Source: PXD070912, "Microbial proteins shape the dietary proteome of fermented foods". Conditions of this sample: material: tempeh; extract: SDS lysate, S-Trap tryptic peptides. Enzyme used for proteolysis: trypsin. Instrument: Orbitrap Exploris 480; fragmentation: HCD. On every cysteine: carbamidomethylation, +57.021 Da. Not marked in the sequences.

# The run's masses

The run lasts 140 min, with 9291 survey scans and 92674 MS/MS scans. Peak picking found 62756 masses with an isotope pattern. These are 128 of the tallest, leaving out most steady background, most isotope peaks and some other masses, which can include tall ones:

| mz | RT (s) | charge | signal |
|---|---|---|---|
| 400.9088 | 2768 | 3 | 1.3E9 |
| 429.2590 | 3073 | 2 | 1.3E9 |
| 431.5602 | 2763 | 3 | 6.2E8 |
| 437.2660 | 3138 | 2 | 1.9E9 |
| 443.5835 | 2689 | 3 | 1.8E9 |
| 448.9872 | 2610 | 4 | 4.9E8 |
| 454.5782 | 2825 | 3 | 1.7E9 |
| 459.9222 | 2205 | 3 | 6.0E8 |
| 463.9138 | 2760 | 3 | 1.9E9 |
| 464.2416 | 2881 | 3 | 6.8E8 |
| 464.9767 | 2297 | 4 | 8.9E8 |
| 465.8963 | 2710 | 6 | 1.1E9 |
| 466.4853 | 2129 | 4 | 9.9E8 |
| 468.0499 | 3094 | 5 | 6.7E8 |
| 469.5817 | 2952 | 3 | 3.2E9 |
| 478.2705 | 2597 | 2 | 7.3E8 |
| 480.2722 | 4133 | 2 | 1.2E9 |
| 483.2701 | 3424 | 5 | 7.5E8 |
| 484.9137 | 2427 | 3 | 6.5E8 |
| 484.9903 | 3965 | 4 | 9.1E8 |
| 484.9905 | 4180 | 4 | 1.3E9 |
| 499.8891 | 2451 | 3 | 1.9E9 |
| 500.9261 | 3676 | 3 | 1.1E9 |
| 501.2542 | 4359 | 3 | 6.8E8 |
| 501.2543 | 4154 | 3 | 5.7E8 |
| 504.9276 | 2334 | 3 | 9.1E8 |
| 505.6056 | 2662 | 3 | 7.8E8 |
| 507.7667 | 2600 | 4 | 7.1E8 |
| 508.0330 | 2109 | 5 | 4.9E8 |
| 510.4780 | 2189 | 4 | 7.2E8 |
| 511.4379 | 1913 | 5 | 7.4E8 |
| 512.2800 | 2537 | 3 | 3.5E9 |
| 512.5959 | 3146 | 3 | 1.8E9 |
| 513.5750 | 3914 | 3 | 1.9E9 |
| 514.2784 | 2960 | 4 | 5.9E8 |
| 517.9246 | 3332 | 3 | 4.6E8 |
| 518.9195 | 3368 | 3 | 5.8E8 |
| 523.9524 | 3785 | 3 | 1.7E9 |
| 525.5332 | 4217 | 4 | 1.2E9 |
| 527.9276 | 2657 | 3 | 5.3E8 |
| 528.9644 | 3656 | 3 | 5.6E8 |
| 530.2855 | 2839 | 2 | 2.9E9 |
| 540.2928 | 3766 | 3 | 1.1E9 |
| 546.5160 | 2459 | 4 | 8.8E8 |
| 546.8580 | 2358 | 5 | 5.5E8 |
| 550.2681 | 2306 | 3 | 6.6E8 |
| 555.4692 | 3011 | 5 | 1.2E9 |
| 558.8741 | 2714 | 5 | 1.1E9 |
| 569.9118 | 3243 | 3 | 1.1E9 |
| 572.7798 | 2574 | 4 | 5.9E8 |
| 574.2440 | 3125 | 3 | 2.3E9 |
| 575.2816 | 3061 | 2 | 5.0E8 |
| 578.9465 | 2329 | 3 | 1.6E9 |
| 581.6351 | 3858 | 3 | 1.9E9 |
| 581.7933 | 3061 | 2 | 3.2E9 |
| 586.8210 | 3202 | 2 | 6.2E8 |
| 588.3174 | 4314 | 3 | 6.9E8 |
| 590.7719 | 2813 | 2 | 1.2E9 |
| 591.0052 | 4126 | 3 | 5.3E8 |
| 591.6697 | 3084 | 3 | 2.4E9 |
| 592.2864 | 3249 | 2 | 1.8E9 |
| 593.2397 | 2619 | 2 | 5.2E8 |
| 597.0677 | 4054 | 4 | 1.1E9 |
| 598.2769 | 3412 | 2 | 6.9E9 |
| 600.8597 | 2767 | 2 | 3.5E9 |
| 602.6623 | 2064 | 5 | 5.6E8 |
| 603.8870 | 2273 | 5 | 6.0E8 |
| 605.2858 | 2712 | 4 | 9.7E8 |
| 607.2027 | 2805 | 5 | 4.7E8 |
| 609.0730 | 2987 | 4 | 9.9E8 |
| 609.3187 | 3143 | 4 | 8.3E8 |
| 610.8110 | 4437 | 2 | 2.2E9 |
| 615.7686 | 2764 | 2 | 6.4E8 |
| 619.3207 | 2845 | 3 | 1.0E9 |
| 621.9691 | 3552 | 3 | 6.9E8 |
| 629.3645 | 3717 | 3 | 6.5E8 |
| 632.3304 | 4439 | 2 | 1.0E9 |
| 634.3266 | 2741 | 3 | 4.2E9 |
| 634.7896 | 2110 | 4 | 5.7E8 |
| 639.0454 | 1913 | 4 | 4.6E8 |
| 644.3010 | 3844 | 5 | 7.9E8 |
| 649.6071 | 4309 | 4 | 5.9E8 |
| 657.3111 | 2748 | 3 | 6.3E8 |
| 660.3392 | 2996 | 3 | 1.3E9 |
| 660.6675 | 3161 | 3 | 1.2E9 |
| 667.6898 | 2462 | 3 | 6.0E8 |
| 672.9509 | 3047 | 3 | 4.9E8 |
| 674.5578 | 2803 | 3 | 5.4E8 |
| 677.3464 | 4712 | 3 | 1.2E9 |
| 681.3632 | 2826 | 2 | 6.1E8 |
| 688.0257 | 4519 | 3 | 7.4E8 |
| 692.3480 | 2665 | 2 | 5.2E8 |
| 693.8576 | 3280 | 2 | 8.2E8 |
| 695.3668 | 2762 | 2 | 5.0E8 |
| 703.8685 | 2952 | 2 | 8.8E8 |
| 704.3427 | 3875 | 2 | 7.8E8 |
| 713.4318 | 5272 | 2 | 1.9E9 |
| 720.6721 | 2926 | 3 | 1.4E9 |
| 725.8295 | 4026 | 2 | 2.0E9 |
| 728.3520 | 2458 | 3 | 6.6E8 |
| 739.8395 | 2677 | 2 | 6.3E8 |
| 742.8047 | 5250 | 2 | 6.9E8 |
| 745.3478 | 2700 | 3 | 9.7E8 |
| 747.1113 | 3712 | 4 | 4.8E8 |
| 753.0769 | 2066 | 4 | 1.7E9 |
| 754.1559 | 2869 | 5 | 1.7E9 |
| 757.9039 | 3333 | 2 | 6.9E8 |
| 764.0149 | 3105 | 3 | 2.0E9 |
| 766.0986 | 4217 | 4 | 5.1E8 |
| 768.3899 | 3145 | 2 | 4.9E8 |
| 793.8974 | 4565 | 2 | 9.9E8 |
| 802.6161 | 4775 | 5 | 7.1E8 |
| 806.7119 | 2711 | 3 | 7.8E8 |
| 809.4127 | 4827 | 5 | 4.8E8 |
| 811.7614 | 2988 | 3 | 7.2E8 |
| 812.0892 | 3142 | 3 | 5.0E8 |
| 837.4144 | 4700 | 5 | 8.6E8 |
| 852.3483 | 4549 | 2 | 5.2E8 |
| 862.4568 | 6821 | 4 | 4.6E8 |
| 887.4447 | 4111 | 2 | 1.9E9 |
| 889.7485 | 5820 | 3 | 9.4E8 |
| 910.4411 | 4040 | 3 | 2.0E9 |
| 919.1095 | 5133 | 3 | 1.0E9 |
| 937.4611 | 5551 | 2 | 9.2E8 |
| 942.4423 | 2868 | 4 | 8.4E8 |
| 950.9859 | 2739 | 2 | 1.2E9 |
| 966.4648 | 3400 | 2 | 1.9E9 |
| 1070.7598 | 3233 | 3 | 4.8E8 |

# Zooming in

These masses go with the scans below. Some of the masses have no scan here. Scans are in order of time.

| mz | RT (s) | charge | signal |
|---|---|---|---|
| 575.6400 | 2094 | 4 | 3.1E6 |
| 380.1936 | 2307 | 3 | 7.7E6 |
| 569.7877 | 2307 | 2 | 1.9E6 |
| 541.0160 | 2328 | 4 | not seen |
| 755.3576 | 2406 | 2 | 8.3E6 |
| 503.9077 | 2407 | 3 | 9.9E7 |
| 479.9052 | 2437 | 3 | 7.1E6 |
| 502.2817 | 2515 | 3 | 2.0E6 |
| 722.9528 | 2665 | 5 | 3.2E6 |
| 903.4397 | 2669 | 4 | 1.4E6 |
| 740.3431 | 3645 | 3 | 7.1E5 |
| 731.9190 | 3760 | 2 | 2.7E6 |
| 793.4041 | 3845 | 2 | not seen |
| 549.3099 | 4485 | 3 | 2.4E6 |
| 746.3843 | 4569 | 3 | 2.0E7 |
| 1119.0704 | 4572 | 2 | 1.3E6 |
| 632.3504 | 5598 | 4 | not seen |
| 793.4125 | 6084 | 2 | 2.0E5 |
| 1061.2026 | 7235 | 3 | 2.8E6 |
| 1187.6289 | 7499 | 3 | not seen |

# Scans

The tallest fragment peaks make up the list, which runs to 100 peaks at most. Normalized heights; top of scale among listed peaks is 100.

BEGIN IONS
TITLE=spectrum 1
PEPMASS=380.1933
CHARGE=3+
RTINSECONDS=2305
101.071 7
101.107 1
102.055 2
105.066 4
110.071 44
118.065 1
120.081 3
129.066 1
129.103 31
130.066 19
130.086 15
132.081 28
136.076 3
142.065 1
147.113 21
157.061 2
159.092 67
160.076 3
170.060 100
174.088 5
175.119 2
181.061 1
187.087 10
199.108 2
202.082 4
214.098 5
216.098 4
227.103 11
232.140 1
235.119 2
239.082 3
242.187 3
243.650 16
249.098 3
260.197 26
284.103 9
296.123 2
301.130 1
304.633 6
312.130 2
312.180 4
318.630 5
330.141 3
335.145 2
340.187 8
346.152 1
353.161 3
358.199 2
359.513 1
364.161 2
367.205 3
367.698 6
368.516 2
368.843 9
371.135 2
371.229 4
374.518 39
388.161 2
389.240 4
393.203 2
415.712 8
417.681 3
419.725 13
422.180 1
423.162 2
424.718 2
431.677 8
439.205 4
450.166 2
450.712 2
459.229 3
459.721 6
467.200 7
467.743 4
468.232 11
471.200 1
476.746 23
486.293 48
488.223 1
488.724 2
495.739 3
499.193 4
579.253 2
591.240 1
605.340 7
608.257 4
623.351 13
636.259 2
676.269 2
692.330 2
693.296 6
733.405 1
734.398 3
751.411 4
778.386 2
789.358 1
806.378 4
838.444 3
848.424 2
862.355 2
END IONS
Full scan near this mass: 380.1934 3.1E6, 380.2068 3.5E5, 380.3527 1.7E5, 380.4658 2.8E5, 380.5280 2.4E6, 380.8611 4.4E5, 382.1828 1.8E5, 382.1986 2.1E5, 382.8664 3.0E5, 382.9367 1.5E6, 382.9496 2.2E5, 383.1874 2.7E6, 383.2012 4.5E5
Rank 1: WNSQHPELK
Certainty: very high, 99%
Fragment matches:
147.113 y1
260.197 y2
389.240 y3
486.293 y4
243.650 y4²⁺
623.351 y5
312.180 y5²⁺
751.411 y6
838.444 y7
419.725 y7²⁺
476.746 y8²⁺
301.130 b2
388.161 b3
129.103 y1-H2O
130.086 y1-NH3
242.187 y2-H2O
371.229 y3-H2O
605.340 y5-H2O
733.405 y6-H2O
367.205 y6-H2O²⁺
367.698 y6-NH3²⁺
467.743 y8-H2O²⁺
468.232 y8-NH3²⁺
284.103 b2-NH3
371.135 b3-NH3
499.193 b4-NH3
636.259 b5-NH3
318.630 b5-NH3²⁺
862.355 b7-NH3
431.677 b7-NH3²⁺
488.223 b8-NH3²⁺
374.518 parent-NH3³⁺
174.088 int. NS-CO
199.108 int. PE-CO
202.082 int. NS
216.098 int. SQ
227.103 int. PE
235.119 int. HP
312.130 int. NSQ-H2O
330.141 int. NSQ
340.187 int. PEL
346.152 int. HPE-H2O
364.161 int. HPE
467.200 int. NSQH
101.071 imm. Q
101.107 imm. K
102.055 imm. E
110.071 imm. H
159.092 imm. W

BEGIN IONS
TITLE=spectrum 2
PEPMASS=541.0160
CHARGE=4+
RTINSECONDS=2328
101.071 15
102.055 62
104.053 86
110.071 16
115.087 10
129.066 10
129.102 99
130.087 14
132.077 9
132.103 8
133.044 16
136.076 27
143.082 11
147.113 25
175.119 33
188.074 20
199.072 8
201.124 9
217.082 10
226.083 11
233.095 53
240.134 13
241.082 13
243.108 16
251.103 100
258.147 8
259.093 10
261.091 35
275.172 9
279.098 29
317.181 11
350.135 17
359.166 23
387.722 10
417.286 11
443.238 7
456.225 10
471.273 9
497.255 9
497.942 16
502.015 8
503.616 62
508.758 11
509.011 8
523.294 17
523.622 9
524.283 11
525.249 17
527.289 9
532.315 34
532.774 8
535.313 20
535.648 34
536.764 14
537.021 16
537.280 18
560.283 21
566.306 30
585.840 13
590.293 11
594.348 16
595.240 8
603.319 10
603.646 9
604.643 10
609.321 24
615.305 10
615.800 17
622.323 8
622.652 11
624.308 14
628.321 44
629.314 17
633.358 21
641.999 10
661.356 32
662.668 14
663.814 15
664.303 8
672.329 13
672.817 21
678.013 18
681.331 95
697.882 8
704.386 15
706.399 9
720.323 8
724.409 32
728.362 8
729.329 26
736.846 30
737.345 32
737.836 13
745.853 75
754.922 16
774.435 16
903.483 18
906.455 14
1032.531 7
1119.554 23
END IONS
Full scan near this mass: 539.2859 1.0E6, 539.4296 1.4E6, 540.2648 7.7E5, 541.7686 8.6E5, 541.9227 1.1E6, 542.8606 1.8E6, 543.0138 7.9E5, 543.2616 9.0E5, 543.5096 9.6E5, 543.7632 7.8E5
Rank 1: DYAAQKTKDYASDATDAAKK
Certainty: high, 90%
Fragment matches:
147.113 y1
417.286 y4
532.315 y5
633.358 y6
317.181 y6²⁺
704.386 y7
604.643 y17³⁺
628.321 y18³⁺
279.098 b2
350.135 b3
906.455 b8
729.329 b13²⁺
129.102 y1-H2O
130.087 y1-NH3
258.147 y5-NH3²⁺
261.091 b2-H2O
720.323 b13-H2O²⁺
251.103 a2
536.764 parent-NH3⁴⁺
101.071 imm. Q
136.076 imm. Y

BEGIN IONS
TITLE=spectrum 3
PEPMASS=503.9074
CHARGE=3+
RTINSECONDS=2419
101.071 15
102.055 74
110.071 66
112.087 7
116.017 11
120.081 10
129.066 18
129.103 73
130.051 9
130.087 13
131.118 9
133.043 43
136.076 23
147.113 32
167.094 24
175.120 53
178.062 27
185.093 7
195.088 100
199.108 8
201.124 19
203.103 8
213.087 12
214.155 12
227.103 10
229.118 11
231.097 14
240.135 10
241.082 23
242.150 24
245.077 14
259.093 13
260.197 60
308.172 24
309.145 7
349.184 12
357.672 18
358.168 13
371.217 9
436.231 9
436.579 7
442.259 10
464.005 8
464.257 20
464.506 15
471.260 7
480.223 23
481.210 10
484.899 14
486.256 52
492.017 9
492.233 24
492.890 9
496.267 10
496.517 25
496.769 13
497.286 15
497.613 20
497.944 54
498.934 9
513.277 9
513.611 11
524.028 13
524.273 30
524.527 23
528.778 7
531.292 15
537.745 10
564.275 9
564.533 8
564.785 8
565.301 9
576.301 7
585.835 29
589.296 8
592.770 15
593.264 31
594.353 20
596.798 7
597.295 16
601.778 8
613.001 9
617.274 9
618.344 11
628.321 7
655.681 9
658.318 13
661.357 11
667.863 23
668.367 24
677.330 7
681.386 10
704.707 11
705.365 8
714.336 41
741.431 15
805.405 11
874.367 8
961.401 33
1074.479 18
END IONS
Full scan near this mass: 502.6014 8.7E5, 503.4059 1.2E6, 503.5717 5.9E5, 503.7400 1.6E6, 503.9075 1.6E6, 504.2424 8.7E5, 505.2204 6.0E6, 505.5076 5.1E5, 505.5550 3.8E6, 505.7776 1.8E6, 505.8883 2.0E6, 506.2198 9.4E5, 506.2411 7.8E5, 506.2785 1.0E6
Rank 1: GHLQISCPHMSSR
Certainty: very high, 99%
Fragment matches:
175.120 y1
349.184 y3
480.223 y4
617.274 y5
309.145 y5²⁺
714.336 y6
357.672 y6²⁺
874.367 y7
961.401 y8
481.210 y8²⁺
1074.479 y9
537.745 y9²⁺
601.778 y10²⁺
658.318 y11²⁺
484.899 y12³⁺
195.088 b2
308.172 b3
436.231 b4
592.770 y10-H2O²⁺
593.264 y10-NH3²⁺
618.344 b6-H2O
167.094 a2
101.071 imm. Q
110.071 imm. H
112.087 imm. R-NH3
133.043 imm. C(cam)

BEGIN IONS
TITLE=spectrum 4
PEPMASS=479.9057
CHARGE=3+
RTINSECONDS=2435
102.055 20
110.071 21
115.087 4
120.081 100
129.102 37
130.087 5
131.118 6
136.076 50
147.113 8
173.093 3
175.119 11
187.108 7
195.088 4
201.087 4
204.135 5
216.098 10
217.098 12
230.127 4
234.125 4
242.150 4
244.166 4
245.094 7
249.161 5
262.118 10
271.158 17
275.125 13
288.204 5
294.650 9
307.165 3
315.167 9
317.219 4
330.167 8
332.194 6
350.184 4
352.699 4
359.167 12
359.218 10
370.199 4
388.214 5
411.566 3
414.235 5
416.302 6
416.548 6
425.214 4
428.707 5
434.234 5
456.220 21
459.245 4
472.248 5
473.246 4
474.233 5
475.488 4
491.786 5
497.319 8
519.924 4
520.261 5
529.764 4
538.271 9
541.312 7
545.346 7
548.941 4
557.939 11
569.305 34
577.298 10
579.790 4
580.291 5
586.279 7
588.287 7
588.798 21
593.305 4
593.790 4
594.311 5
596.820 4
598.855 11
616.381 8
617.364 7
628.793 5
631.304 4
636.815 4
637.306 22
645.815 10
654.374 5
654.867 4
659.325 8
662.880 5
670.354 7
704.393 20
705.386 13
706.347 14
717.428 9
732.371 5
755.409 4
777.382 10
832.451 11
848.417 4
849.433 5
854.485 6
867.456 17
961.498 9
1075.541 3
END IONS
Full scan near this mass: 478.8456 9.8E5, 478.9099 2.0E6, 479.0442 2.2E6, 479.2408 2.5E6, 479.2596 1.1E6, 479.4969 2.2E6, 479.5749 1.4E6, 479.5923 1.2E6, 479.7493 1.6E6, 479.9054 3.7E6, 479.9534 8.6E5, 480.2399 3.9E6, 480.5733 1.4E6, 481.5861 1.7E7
Rank 1: FNTNEDTAEKLR
Certainty: very high, 99%
Fragment matches:
175.119 y1
288.204 y2
416.302 y3
545.346 y4
616.381 y5
717.428 y6
359.218 y6²⁺
832.451 y7
961.498 y8
1075.541 y9
538.271 y9²⁺
588.798 y10²⁺
645.815 y11²⁺
262.118 b2
472.248 y8-H2O²⁺
529.764 y9-NH3²⁺
579.790 y10-H2O²⁺
580.291 y10-NH3²⁺
636.815 y11-H2O²⁺
637.306 y11-NH3²⁺
245.094 b2-NH3
234.125 a2
474.233 parent-NH3³⁺
102.055 imm. E
120.081 imm. F

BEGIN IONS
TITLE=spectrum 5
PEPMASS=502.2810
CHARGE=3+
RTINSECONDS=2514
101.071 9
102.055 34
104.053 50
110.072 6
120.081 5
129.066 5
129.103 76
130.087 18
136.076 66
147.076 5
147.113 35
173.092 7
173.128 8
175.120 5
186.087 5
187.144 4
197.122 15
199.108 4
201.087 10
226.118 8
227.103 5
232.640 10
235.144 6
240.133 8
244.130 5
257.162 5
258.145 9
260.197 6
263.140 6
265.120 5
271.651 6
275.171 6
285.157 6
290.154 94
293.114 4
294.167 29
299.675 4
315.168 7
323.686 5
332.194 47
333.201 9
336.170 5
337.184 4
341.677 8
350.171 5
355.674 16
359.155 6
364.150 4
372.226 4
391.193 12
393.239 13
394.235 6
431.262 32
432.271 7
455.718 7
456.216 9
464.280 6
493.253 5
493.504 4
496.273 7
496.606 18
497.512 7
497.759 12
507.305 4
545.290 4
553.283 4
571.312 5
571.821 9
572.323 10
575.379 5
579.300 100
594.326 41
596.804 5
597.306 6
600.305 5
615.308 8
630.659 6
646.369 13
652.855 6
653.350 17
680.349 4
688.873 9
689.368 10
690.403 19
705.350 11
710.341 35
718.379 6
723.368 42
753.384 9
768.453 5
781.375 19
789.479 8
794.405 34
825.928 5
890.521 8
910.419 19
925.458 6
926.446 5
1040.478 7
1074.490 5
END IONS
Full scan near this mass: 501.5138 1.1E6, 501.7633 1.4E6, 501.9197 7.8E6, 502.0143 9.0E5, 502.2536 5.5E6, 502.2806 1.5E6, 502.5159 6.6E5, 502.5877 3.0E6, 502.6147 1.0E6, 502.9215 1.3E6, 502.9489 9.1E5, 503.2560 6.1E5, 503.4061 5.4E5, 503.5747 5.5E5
Rank 1: KDDQKTVDTTLLK
Certainty: high, 90%
Fragment matches:
147.113 y1
260.197 y2
187.144 y3²⁺
575.379 y5
690.403 y6
789.479 y7
890.521 y8
688.873 y12²⁺
244.130 b2
359.155 b3
615.308 b5
129.103 y1-H2O
130.087 y1-NH3
680.349 y12-NH3²⁺
226.118 b2-H2O
227.103 b2-NH3
597.306 b5-H2O
350.171 b6-NH3²⁺
496.273 parent-H2O³⁺
496.606 parent-NH3³⁺
101.071 imm. Q
689.368 y12²⁺+i
Probably mixed in: RHVADMAEYVGQK, 3+, precursor 501.92. Ions: y2 275.171, b2 294.167, y3 332.194, b3 393.239, y4 431.262, b5 579.300, y5 594.326, b6 710.341, y6 723.368, b7 781.375, y7 794.405, b8 910.419, y9 1040.478

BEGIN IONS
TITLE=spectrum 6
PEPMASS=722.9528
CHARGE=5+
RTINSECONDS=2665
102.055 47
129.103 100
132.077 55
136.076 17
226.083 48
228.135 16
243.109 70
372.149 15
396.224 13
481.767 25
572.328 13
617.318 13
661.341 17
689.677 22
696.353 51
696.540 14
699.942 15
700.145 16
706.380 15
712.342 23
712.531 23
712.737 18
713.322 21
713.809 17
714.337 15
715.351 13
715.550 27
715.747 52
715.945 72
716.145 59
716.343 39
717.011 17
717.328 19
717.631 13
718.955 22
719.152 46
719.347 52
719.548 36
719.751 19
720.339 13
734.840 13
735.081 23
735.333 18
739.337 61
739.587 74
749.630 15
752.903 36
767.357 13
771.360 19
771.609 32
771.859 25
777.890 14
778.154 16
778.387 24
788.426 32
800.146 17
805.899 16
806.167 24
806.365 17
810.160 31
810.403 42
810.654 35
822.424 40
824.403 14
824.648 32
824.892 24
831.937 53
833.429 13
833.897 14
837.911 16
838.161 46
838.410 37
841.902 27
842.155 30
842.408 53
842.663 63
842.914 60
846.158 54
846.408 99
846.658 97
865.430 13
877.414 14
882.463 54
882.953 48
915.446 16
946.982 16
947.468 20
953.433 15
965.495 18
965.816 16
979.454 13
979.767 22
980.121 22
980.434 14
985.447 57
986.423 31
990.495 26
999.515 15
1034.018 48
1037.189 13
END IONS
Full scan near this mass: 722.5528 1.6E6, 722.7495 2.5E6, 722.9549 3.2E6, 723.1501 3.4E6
Rank 1: NQEENTGNEKPSTISSETSALADKDASAKNSVASK selected as M+2
Certainty: high, 85%
Fragment matches:
481.767 y10²⁺
696.353 y14²⁺
752.903 y15²⁺
788.426 y16²⁺
831.937 y17²⁺
882.463 y18²⁺
946.982 y19²⁺
990.495 y20²⁺
1034.018 y21²⁺
689.677 y21³⁺
822.424 y25³⁺
243.109 b2
372.149 b3
771.859 b14²⁺
129.103 y1-H2O
226.083 b2-NH3
806.365 b15-H2O²⁺
718.955 parent-H2O⁵⁺
719.152 parent-NH3⁵⁺
102.055 imm. E
719.347 parent-NH3⁵⁺+i
719.548 parent-NH3⁵⁺+2i
719.751 parent-NH3⁵⁺+3i

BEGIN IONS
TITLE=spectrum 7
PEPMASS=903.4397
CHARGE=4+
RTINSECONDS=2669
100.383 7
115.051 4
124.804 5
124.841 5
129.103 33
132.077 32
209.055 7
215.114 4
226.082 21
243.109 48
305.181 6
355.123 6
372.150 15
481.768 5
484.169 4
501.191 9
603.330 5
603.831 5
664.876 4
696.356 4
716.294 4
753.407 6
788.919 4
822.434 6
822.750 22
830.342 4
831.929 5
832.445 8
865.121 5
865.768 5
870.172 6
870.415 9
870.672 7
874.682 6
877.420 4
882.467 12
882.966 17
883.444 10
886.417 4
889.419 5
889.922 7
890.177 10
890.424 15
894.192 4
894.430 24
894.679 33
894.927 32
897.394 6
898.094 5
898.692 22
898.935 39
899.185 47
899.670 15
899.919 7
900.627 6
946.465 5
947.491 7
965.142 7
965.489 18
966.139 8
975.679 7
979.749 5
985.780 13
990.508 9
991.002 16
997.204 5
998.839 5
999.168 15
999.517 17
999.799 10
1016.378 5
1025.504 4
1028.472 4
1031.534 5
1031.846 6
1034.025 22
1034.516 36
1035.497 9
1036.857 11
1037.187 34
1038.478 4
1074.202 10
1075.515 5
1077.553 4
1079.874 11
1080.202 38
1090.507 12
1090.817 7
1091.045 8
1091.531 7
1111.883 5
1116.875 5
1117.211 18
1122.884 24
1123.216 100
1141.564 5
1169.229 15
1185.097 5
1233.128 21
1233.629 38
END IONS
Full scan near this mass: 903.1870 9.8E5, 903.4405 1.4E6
Rank 1: NQEENTGNEKPSTISSETSALADKDASAKNSVASK selected as M+2
Certainty: high, 85%
Fragment matches:
305.181 y3
481.768 y10²⁺
1077.553 y11
603.330 y12²⁺
696.356 y14²⁺
831.929 y17²⁺
882.467 y18²⁺
990.508 y20²⁺
1034.025 y21²⁺
1233.128 y25²⁺
865.121 y26³⁺
965.142 y29³⁺
998.839 y30³⁺
1036.857 y31³⁺
1079.874 y32³⁺
1122.884 y33³⁺
243.109 b2
372.150 b3
501.191 b4
716.294 b6
1016.378 b9
129.103 y1-H2O
1025.504 y21-NH3²⁺
226.082 b2-NH3
355.123 b3-NH3
484.169 b4-NH3
215.114 a2
898.692 parent-NH3⁴⁺
603.831 y12²⁺+i
882.966 y18²⁺+i
898.935 parent-NH3⁴⁺+i
899.185 parent-NH3⁴⁺+2i
991.002 y20²⁺+i
999.168 y30³⁺+i
1037.187 y31³⁺+i
1080.202 y32³⁺+i
1123.216 y33³⁺+i
1233.629 y25²⁺+i

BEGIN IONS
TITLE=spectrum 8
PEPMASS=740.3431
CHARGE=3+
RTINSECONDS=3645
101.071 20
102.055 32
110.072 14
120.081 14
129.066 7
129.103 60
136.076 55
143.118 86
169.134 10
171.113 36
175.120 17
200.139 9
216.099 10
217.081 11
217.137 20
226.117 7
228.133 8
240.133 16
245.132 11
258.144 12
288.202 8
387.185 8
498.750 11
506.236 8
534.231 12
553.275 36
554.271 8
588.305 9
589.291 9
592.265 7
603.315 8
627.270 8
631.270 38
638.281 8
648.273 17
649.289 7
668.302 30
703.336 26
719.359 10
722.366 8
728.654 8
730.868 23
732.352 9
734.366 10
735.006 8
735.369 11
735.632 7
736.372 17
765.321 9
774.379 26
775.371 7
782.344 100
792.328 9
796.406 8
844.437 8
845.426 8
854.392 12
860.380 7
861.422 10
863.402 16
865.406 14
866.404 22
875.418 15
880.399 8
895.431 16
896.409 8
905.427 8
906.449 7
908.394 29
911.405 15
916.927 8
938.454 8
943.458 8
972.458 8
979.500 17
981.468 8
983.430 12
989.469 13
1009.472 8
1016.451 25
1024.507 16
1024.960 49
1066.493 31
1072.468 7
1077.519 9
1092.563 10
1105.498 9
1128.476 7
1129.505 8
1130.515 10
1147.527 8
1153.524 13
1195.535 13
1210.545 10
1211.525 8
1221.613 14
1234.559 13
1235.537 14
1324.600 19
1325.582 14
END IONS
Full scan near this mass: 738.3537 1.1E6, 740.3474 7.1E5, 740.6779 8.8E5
Rank 1: AVSELCHNIEGNINDGSFSR
Certainty: very high, 99%
Fragment matches:
175.120 y1
553.275 y5
668.302 y6
782.344 y7
895.431 y8
1009.472 y9
1066.493 y10
1195.535 y11
860.380 y15²⁺
916.927 y16²⁺
1024.960 y18²⁺
171.113 b2
258.144 b3
387.185 b4
911.405 b8
1153.524 b10
1210.545 b11
1324.600 b12
765.321 y7-NH3
1016.451 y18-NH3²⁺
240.133 b3-H2O
143.118 a2
200.139 int. NI-CO
217.081 int. SE
228.133 int. NI
102.055 imm. E
110.072 imm. H
120.081 imm. F

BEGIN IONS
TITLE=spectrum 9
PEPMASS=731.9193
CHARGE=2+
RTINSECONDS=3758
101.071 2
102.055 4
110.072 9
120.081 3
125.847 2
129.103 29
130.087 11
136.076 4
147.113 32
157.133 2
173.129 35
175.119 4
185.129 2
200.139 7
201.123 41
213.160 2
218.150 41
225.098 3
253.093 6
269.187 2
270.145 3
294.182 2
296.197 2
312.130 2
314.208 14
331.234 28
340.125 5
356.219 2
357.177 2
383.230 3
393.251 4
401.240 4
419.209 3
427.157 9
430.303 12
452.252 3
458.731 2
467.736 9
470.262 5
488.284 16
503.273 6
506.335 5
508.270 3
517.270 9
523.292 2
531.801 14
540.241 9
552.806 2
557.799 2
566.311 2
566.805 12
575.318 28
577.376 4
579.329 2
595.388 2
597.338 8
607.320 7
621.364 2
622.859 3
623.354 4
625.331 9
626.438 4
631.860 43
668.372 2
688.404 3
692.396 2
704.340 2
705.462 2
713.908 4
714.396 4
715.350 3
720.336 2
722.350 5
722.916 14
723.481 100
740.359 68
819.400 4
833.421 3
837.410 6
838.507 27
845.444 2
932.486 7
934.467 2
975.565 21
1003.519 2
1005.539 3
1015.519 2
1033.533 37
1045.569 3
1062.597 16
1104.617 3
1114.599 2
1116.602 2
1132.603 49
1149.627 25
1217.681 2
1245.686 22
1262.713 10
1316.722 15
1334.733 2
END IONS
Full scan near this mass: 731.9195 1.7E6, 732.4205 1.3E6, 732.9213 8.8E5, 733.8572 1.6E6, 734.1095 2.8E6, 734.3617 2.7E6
Rank 1: SILSSHDPPVVLAK
Certainty: very high, 99%
Fragment matches:
147.113 y1
218.150 y2
331.234 y3
430.303 y4
723.481 y7
838.507 y8
975.565 y9
488.284 y9²⁺
1062.597 y10
531.801 y10²⁺
1149.627 y11
575.318 y11²⁺
1262.713 y12
631.860 y12²⁺
688.404 y13²⁺
201.123 b2
314.208 b3
401.240 b4
625.331 b6
740.359 b7
837.410 b8
419.209 b8²⁺
934.467 b9
467.736 b9²⁺
1033.533 b10
517.270 b10²⁺
1132.603 b11
566.805 b11²⁺
1245.686 b12
1316.722 b13
129.103 y1-H2O
130.087 y1-NH3
200.139 y2-H2O
1045.569 y10-NH3
523.292 y10-NH3²⁺
566.311 y11-H2O²⁺
622.859 y12-H2O²⁺
296.197 b3-H2O
383.230 b4-H2O
470.262 b5-H2O
607.320 b6-H2O
722.350 b7-H2O
819.400 b8-H2O
458.731 b9-H2O²⁺
1015.519 b10-H2O
508.270 b10-H2O²⁺
1114.599 b11-H2O
557.799 b11-H2O²⁺
173.129 a2
597.338 a6
1005.539 a10
722.916 parent-H2O²⁺
157.133 int. LA-CO
185.129 int. LA
213.160 int. VL
225.098 int. SH
253.093 int. HD
294.182 int. PPV
312.130 int. SSH
340.125 int. SHD
393.251 int. PPVV
427.157 int. SSHD
506.335 int. PPVVL
577.376 int. PPVVLA
110.072 imm. H

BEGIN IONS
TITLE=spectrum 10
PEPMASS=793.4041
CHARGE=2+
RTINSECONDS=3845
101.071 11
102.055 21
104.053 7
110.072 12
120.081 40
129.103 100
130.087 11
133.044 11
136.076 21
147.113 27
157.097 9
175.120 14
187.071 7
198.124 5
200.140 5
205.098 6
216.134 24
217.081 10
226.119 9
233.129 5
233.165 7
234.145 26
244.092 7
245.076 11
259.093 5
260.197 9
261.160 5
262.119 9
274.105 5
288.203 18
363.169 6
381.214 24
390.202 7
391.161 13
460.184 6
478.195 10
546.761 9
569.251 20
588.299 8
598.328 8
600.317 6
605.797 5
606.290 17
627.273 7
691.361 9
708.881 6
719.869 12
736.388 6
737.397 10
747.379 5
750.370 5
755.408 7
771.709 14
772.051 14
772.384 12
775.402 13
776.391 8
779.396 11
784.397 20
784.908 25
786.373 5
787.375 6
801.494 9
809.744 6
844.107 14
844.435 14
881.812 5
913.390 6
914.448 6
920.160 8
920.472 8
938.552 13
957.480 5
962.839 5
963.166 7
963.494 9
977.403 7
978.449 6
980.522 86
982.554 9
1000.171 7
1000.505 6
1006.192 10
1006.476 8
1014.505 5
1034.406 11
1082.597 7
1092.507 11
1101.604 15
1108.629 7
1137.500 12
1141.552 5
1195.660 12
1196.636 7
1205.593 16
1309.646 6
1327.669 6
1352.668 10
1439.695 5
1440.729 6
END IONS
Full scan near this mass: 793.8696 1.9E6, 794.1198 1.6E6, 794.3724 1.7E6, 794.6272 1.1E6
Rank 1: FGGESKPQFNIFSK
Certainty: very high, 99%
Fragment matches:
147.113 y1
234.145 y2
381.214 y3
755.408 y6
980.522 y8
1195.660 y10
598.328 y10²⁺
691.361 y12²⁺
719.869 y13²⁺
205.098 b2
262.119 b3
391.161 b4
478.195 b5
606.290 b6
1092.507 b10
546.761 b10²⁺
1205.593 b11
1352.668 b12
1439.695 b13
129.103 y1-H2O
130.087 y1-NH3
216.134 y2-H2O
737.397 y6-H2O
963.494 y8-NH3
460.184 b5-H2O
363.169 a4
784.397 parent-H2O²⁺
244.092 int. GGE
274.105 int. GES
600.317 int. PQFNI
747.379 int. PQFNIF
101.071 imm. Q
102.055 imm. E
120.081 imm. F

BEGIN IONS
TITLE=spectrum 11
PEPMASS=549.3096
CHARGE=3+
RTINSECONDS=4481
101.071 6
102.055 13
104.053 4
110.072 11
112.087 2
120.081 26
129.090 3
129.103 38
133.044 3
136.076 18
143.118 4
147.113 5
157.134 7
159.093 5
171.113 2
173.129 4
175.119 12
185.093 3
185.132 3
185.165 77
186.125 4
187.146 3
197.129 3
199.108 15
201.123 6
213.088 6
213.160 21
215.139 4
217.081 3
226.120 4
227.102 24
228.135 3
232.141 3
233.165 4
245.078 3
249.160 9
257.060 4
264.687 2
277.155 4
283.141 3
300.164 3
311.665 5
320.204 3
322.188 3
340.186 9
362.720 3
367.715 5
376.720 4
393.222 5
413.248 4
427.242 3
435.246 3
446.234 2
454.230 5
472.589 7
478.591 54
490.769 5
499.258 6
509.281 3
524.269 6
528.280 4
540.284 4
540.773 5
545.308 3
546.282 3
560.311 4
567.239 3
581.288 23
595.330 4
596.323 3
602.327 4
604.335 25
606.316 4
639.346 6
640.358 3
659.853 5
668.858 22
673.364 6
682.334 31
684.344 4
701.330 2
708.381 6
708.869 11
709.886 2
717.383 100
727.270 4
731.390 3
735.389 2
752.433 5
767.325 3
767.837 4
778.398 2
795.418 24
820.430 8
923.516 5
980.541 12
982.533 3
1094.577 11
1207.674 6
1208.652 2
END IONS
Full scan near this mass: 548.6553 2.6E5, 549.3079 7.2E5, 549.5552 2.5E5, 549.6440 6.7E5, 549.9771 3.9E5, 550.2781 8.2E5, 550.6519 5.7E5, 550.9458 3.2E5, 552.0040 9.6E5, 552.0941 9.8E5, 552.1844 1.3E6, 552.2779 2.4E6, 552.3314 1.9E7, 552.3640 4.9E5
Rank 1: VLPELNGKLTGMAFR
Certainty: very high, 99%
Fragment matches:
175.119 y1
322.188 y2
393.222 y3
524.269 y4
581.288 y5
682.334 y6
795.418 y7
923.516 y8
980.541 y9
490.769 y9²⁺
1094.577 y10
1207.674 y11
604.335 y11²⁺
668.858 y12²⁺
717.383 y13²⁺
478.591 y13³⁺
213.160 b2
778.398 y7-NH3
595.330 y11-H2O²⁺
659.853 y12-H2O²⁺
708.381 y13-H2O²⁺
708.869 y13-NH3²⁺
185.165 a2
186.125 int. GK
187.146 int. LT-CO
197.129 int. LT-H2O
199.108 int. PE-CO
215.139 int. LT
227.102 int. PE
228.135 int. LN
340.186 int. LPE
413.248 int. LNGK
454.230 int. PELN
639.346 int. PELNGK
102.055 imm. E
104.053 imm. M
112.087 imm. R-NH3
120.081 imm. F

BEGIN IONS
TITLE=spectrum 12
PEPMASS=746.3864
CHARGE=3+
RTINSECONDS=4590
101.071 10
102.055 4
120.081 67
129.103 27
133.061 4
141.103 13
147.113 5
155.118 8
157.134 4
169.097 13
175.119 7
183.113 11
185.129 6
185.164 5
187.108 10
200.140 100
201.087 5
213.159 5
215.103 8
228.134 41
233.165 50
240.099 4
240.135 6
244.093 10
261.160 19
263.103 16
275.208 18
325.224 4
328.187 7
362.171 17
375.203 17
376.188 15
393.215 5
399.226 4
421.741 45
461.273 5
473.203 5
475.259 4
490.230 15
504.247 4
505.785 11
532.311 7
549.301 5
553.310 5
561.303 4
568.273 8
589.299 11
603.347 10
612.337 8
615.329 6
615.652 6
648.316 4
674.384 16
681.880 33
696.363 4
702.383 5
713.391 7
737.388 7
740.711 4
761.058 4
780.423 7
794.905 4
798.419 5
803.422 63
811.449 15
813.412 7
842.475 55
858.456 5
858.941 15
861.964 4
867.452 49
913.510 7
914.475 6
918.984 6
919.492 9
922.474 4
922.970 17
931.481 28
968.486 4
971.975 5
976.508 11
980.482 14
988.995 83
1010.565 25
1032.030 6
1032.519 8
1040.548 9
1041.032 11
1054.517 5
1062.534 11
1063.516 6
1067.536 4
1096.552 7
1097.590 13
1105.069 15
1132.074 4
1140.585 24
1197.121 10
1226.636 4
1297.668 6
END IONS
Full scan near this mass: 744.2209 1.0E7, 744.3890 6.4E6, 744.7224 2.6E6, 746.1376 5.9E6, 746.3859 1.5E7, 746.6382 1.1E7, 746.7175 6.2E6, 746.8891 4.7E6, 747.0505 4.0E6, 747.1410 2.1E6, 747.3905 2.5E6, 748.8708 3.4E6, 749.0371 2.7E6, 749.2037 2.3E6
Rank 1: LFDQQNEGSIFAISREQVR
Certainty: high, 90%
Fragment matches:
175.119 y1
553.310 y9²⁺
681.880 y12²⁺
803.422 y14²⁺
867.452 y15²⁺
931.481 y16²⁺
988.995 y17²⁺
1062.534 y18²⁺
261.160 b2
376.188 b3
504.247 b4
794.905 y14-NH3²⁺
858.941 y15-NH3²⁺
922.474 y16-H2O²⁺
922.970 y16-NH3²⁺
980.482 y17-NH3²⁺
233.165 a2
740.711 parent-NH3³⁺
101.071 imm. Q
102.055 imm. E
120.081 imm. F

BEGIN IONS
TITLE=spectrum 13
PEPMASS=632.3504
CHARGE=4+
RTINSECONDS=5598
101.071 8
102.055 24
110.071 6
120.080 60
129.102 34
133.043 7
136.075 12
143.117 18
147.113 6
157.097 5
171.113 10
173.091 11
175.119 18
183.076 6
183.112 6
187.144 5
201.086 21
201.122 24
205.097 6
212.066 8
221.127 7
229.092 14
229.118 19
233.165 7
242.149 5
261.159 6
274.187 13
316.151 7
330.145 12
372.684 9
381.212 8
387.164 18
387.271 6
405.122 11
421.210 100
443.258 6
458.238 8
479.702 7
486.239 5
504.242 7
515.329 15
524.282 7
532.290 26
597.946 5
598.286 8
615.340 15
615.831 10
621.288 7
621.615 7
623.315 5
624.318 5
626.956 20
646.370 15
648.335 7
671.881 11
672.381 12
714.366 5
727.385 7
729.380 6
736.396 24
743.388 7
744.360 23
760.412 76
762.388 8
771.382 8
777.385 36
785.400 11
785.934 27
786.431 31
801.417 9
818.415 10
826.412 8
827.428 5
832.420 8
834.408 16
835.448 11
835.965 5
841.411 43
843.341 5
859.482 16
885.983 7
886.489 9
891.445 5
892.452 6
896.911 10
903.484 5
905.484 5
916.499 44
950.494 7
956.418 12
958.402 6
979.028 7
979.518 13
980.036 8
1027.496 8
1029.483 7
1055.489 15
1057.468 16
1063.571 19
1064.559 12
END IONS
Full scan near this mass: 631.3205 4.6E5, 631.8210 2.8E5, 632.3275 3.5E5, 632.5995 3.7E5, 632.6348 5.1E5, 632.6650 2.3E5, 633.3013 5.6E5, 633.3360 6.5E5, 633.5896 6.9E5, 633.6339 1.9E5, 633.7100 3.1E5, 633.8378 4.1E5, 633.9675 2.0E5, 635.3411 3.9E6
Rank 1: EVLGAVGETVVEIGENMVKKPAQK selected as M+1
Certainty: high, 90%
Fragment matches:
147.113 y1
443.258 y4
615.340 y11²⁺
671.881 y12²⁺
736.396 y13²⁺
785.934 y14²⁺
524.282 y14³⁺
885.983 y16²⁺
979.028 y18²⁺
229.118 b2
727.385 b21³⁺
129.102 y1-H2O
381.212 b4-H2O
102.055 a1
201.122 a2
101.071 imm. Q
672.381 y12²⁺+i
786.431 y14²⁺+i
886.489 y16²⁺+i

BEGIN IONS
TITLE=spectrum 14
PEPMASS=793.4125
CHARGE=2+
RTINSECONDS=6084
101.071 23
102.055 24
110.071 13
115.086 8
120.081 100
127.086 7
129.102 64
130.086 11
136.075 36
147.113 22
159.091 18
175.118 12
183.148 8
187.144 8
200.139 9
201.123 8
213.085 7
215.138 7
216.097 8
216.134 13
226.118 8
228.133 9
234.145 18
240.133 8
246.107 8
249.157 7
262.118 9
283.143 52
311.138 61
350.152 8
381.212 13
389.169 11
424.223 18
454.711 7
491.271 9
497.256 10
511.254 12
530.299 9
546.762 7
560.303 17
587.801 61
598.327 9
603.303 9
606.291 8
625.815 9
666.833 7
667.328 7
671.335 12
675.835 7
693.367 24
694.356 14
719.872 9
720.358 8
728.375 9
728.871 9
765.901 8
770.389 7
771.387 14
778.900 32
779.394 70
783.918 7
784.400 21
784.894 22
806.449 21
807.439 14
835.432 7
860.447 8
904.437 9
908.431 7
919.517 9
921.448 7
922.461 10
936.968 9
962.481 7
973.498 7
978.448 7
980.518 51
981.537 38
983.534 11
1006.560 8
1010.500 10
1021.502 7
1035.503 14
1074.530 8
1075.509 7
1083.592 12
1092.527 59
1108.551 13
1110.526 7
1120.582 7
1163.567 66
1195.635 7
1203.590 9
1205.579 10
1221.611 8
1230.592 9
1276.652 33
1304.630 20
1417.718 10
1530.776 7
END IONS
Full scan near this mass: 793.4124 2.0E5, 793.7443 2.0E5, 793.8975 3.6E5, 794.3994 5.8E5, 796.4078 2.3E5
The same precursor as scan 10, but 37 min later. The peaks in common include that scan's b11, y1, y2, y3, y8, y10, y10²⁺ and y13²⁺.
Rank 1: FGGESKPQFNIFSK
Certainty: high, 90%
Fragment matches:
147.113 y1
234.145 y2
381.212 y3
980.518 y8
1195.635 y10
598.327 y10²⁺
719.872 y13²⁺
262.118 b3
606.291 b6
1092.527 b10
546.762 b10²⁺
1205.579 b11
603.303 b11²⁺
720.358 b13²⁺
129.102 y1-H2O
130.086 y1-NH3
216.134 y2-H2O
784.400 parent-H2O²⁺
784.894 parent-NH3²⁺
101.071 imm. Q
102.055 imm. E
120.081 imm. F

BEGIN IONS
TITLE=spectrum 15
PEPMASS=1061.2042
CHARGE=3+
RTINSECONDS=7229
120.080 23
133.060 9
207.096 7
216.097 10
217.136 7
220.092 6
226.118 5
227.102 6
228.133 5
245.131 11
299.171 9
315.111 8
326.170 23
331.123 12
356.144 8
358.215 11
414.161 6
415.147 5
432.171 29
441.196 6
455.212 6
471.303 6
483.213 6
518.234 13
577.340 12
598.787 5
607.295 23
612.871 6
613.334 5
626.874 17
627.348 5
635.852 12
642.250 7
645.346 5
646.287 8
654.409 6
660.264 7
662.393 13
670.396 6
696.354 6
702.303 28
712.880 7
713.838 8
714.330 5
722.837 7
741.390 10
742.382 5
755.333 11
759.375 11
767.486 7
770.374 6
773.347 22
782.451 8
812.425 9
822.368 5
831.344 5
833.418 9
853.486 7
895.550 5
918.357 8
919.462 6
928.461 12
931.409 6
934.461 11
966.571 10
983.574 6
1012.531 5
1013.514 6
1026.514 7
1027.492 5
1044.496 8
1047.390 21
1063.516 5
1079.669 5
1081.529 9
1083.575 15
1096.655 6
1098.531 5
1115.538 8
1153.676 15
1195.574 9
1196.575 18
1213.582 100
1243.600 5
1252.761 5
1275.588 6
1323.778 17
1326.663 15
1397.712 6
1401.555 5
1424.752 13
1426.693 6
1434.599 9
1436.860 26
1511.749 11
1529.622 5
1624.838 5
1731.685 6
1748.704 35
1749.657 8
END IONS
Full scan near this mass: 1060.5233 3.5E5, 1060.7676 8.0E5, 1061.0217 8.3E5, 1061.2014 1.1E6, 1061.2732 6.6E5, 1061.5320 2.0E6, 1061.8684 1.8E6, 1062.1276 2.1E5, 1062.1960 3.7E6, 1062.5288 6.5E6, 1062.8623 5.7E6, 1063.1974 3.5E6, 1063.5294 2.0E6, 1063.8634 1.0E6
Rank 1: TNDTPMIGTLAGANSLLNALPEEVIQHTFN
Certainty: very high, 99%
Fragment matches:
133.060 y1
518.234 y4
646.287 y5
759.375 y6
1213.582 y10
607.295 y10²⁺
1326.663 y11
1397.712 y12
1511.749 y13
1624.838 y14
216.097 b2
331.123 b3
432.171 b4
660.264 b6
773.347 b7
931.409 b9
1044.496 b10
1115.538 b11
1243.600 b13
1195.574 y10-H2O
414.161 b4-H2O
415.147 b4-NH3
642.250 b6-H2O
755.333 b7-H2O
299.171 int. LNA
356.144 int. PEE
455.212 int. PEEV
613.334 int. PMIGTL
696.354 int. PEEVIQ
120.080 imm. F

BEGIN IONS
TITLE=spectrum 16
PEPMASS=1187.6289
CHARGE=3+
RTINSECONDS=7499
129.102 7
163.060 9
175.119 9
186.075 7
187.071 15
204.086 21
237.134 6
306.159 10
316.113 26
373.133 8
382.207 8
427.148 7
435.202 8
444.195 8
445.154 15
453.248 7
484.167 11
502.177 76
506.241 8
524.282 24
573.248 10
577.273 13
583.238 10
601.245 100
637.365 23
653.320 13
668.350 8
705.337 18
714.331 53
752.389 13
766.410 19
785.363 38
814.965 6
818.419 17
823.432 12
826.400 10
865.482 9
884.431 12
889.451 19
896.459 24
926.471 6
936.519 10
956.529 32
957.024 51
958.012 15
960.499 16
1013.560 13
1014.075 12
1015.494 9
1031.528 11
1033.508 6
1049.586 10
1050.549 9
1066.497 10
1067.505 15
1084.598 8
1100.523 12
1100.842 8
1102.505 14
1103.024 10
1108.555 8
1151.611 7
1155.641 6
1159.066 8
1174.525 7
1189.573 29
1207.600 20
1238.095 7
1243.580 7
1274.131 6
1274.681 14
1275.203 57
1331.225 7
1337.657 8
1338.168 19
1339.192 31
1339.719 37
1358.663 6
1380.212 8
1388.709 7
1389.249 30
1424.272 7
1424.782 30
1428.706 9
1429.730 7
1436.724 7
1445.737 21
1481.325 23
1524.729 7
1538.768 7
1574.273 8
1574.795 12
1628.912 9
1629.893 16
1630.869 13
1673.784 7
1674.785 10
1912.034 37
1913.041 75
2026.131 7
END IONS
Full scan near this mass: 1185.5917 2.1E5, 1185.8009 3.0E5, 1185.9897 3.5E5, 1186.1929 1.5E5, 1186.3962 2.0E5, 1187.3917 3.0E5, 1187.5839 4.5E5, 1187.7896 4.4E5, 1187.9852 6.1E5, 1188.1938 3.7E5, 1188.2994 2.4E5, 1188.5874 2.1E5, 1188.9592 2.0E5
Rank 1: [Acetyl]-SGEEGVIAVEPAAAAAAIPGEPMDIMTALQLVLRK
Certainty: high, 90%
Fragment matches:
1628.912 y14
814.965 y14²⁺
1912.034 y17
956.529 y17²⁺
1274.681 y25²⁺
1424.272 y28²⁺
187.071 b2
316.113 b3
445.154 b4
502.177 b5
601.245 b6
714.331 b7
785.363 b8
884.431 b9
129.102 y1-H2O
427.148 b4-H2O
484.167 b5-H2O
583.238 b6-H2O
573.248 a6
373.133 int. GEEG
382.207 int. PAAAA
453.248 int. PAAAAA
957.024 y17²⁺+i
1913.041 y17+i

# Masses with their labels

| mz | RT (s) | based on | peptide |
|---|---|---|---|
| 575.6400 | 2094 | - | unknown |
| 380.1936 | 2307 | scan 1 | WNSQHPELK |
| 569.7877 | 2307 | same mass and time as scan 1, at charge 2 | WNSQHPELK |
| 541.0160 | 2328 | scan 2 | DYAAQKTKDYASDATDAAKK |
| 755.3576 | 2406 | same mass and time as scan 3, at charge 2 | GHLQISCPHMSSR |
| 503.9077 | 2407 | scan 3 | GHLQISCPHMSSR |
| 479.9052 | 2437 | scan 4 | FNTNEDTAEKLR |
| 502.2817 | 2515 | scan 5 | KDDQKTVDTTLLK |
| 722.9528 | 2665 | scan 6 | NQEENTGNEKPSTISSETSALADKDASAKNSVASK selected as M+2 |
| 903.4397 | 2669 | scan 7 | NQEENTGNEKPSTISSETSALADKDASAKNSVASK selected as M+2 |
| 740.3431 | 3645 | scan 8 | AVSELCHNIEGNINDGSFSR |
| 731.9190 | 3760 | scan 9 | SILSSHDPPVVLAK |
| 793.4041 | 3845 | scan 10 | FGGESKPQFNIFSK |
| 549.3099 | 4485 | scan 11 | VLPELNGKLTGMAFR |
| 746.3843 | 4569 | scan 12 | LFDQQNEGSIFAISREQVR |
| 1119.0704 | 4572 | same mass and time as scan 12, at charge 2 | LFDQQNEGSIFAISREQVR |
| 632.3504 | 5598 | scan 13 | EVLGAVGETVVEIGENMVKKPAQK selected as M+1 |
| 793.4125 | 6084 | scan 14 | FGGESKPQFNIFSK |
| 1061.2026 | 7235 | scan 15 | TNDTPMIGTLAGANSLLNALPEEVIQHTFN |
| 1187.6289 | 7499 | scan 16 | [Acetyl]-SGEEGVIAVEPAAAAAAIPGEPMDIMTALQLVLRK |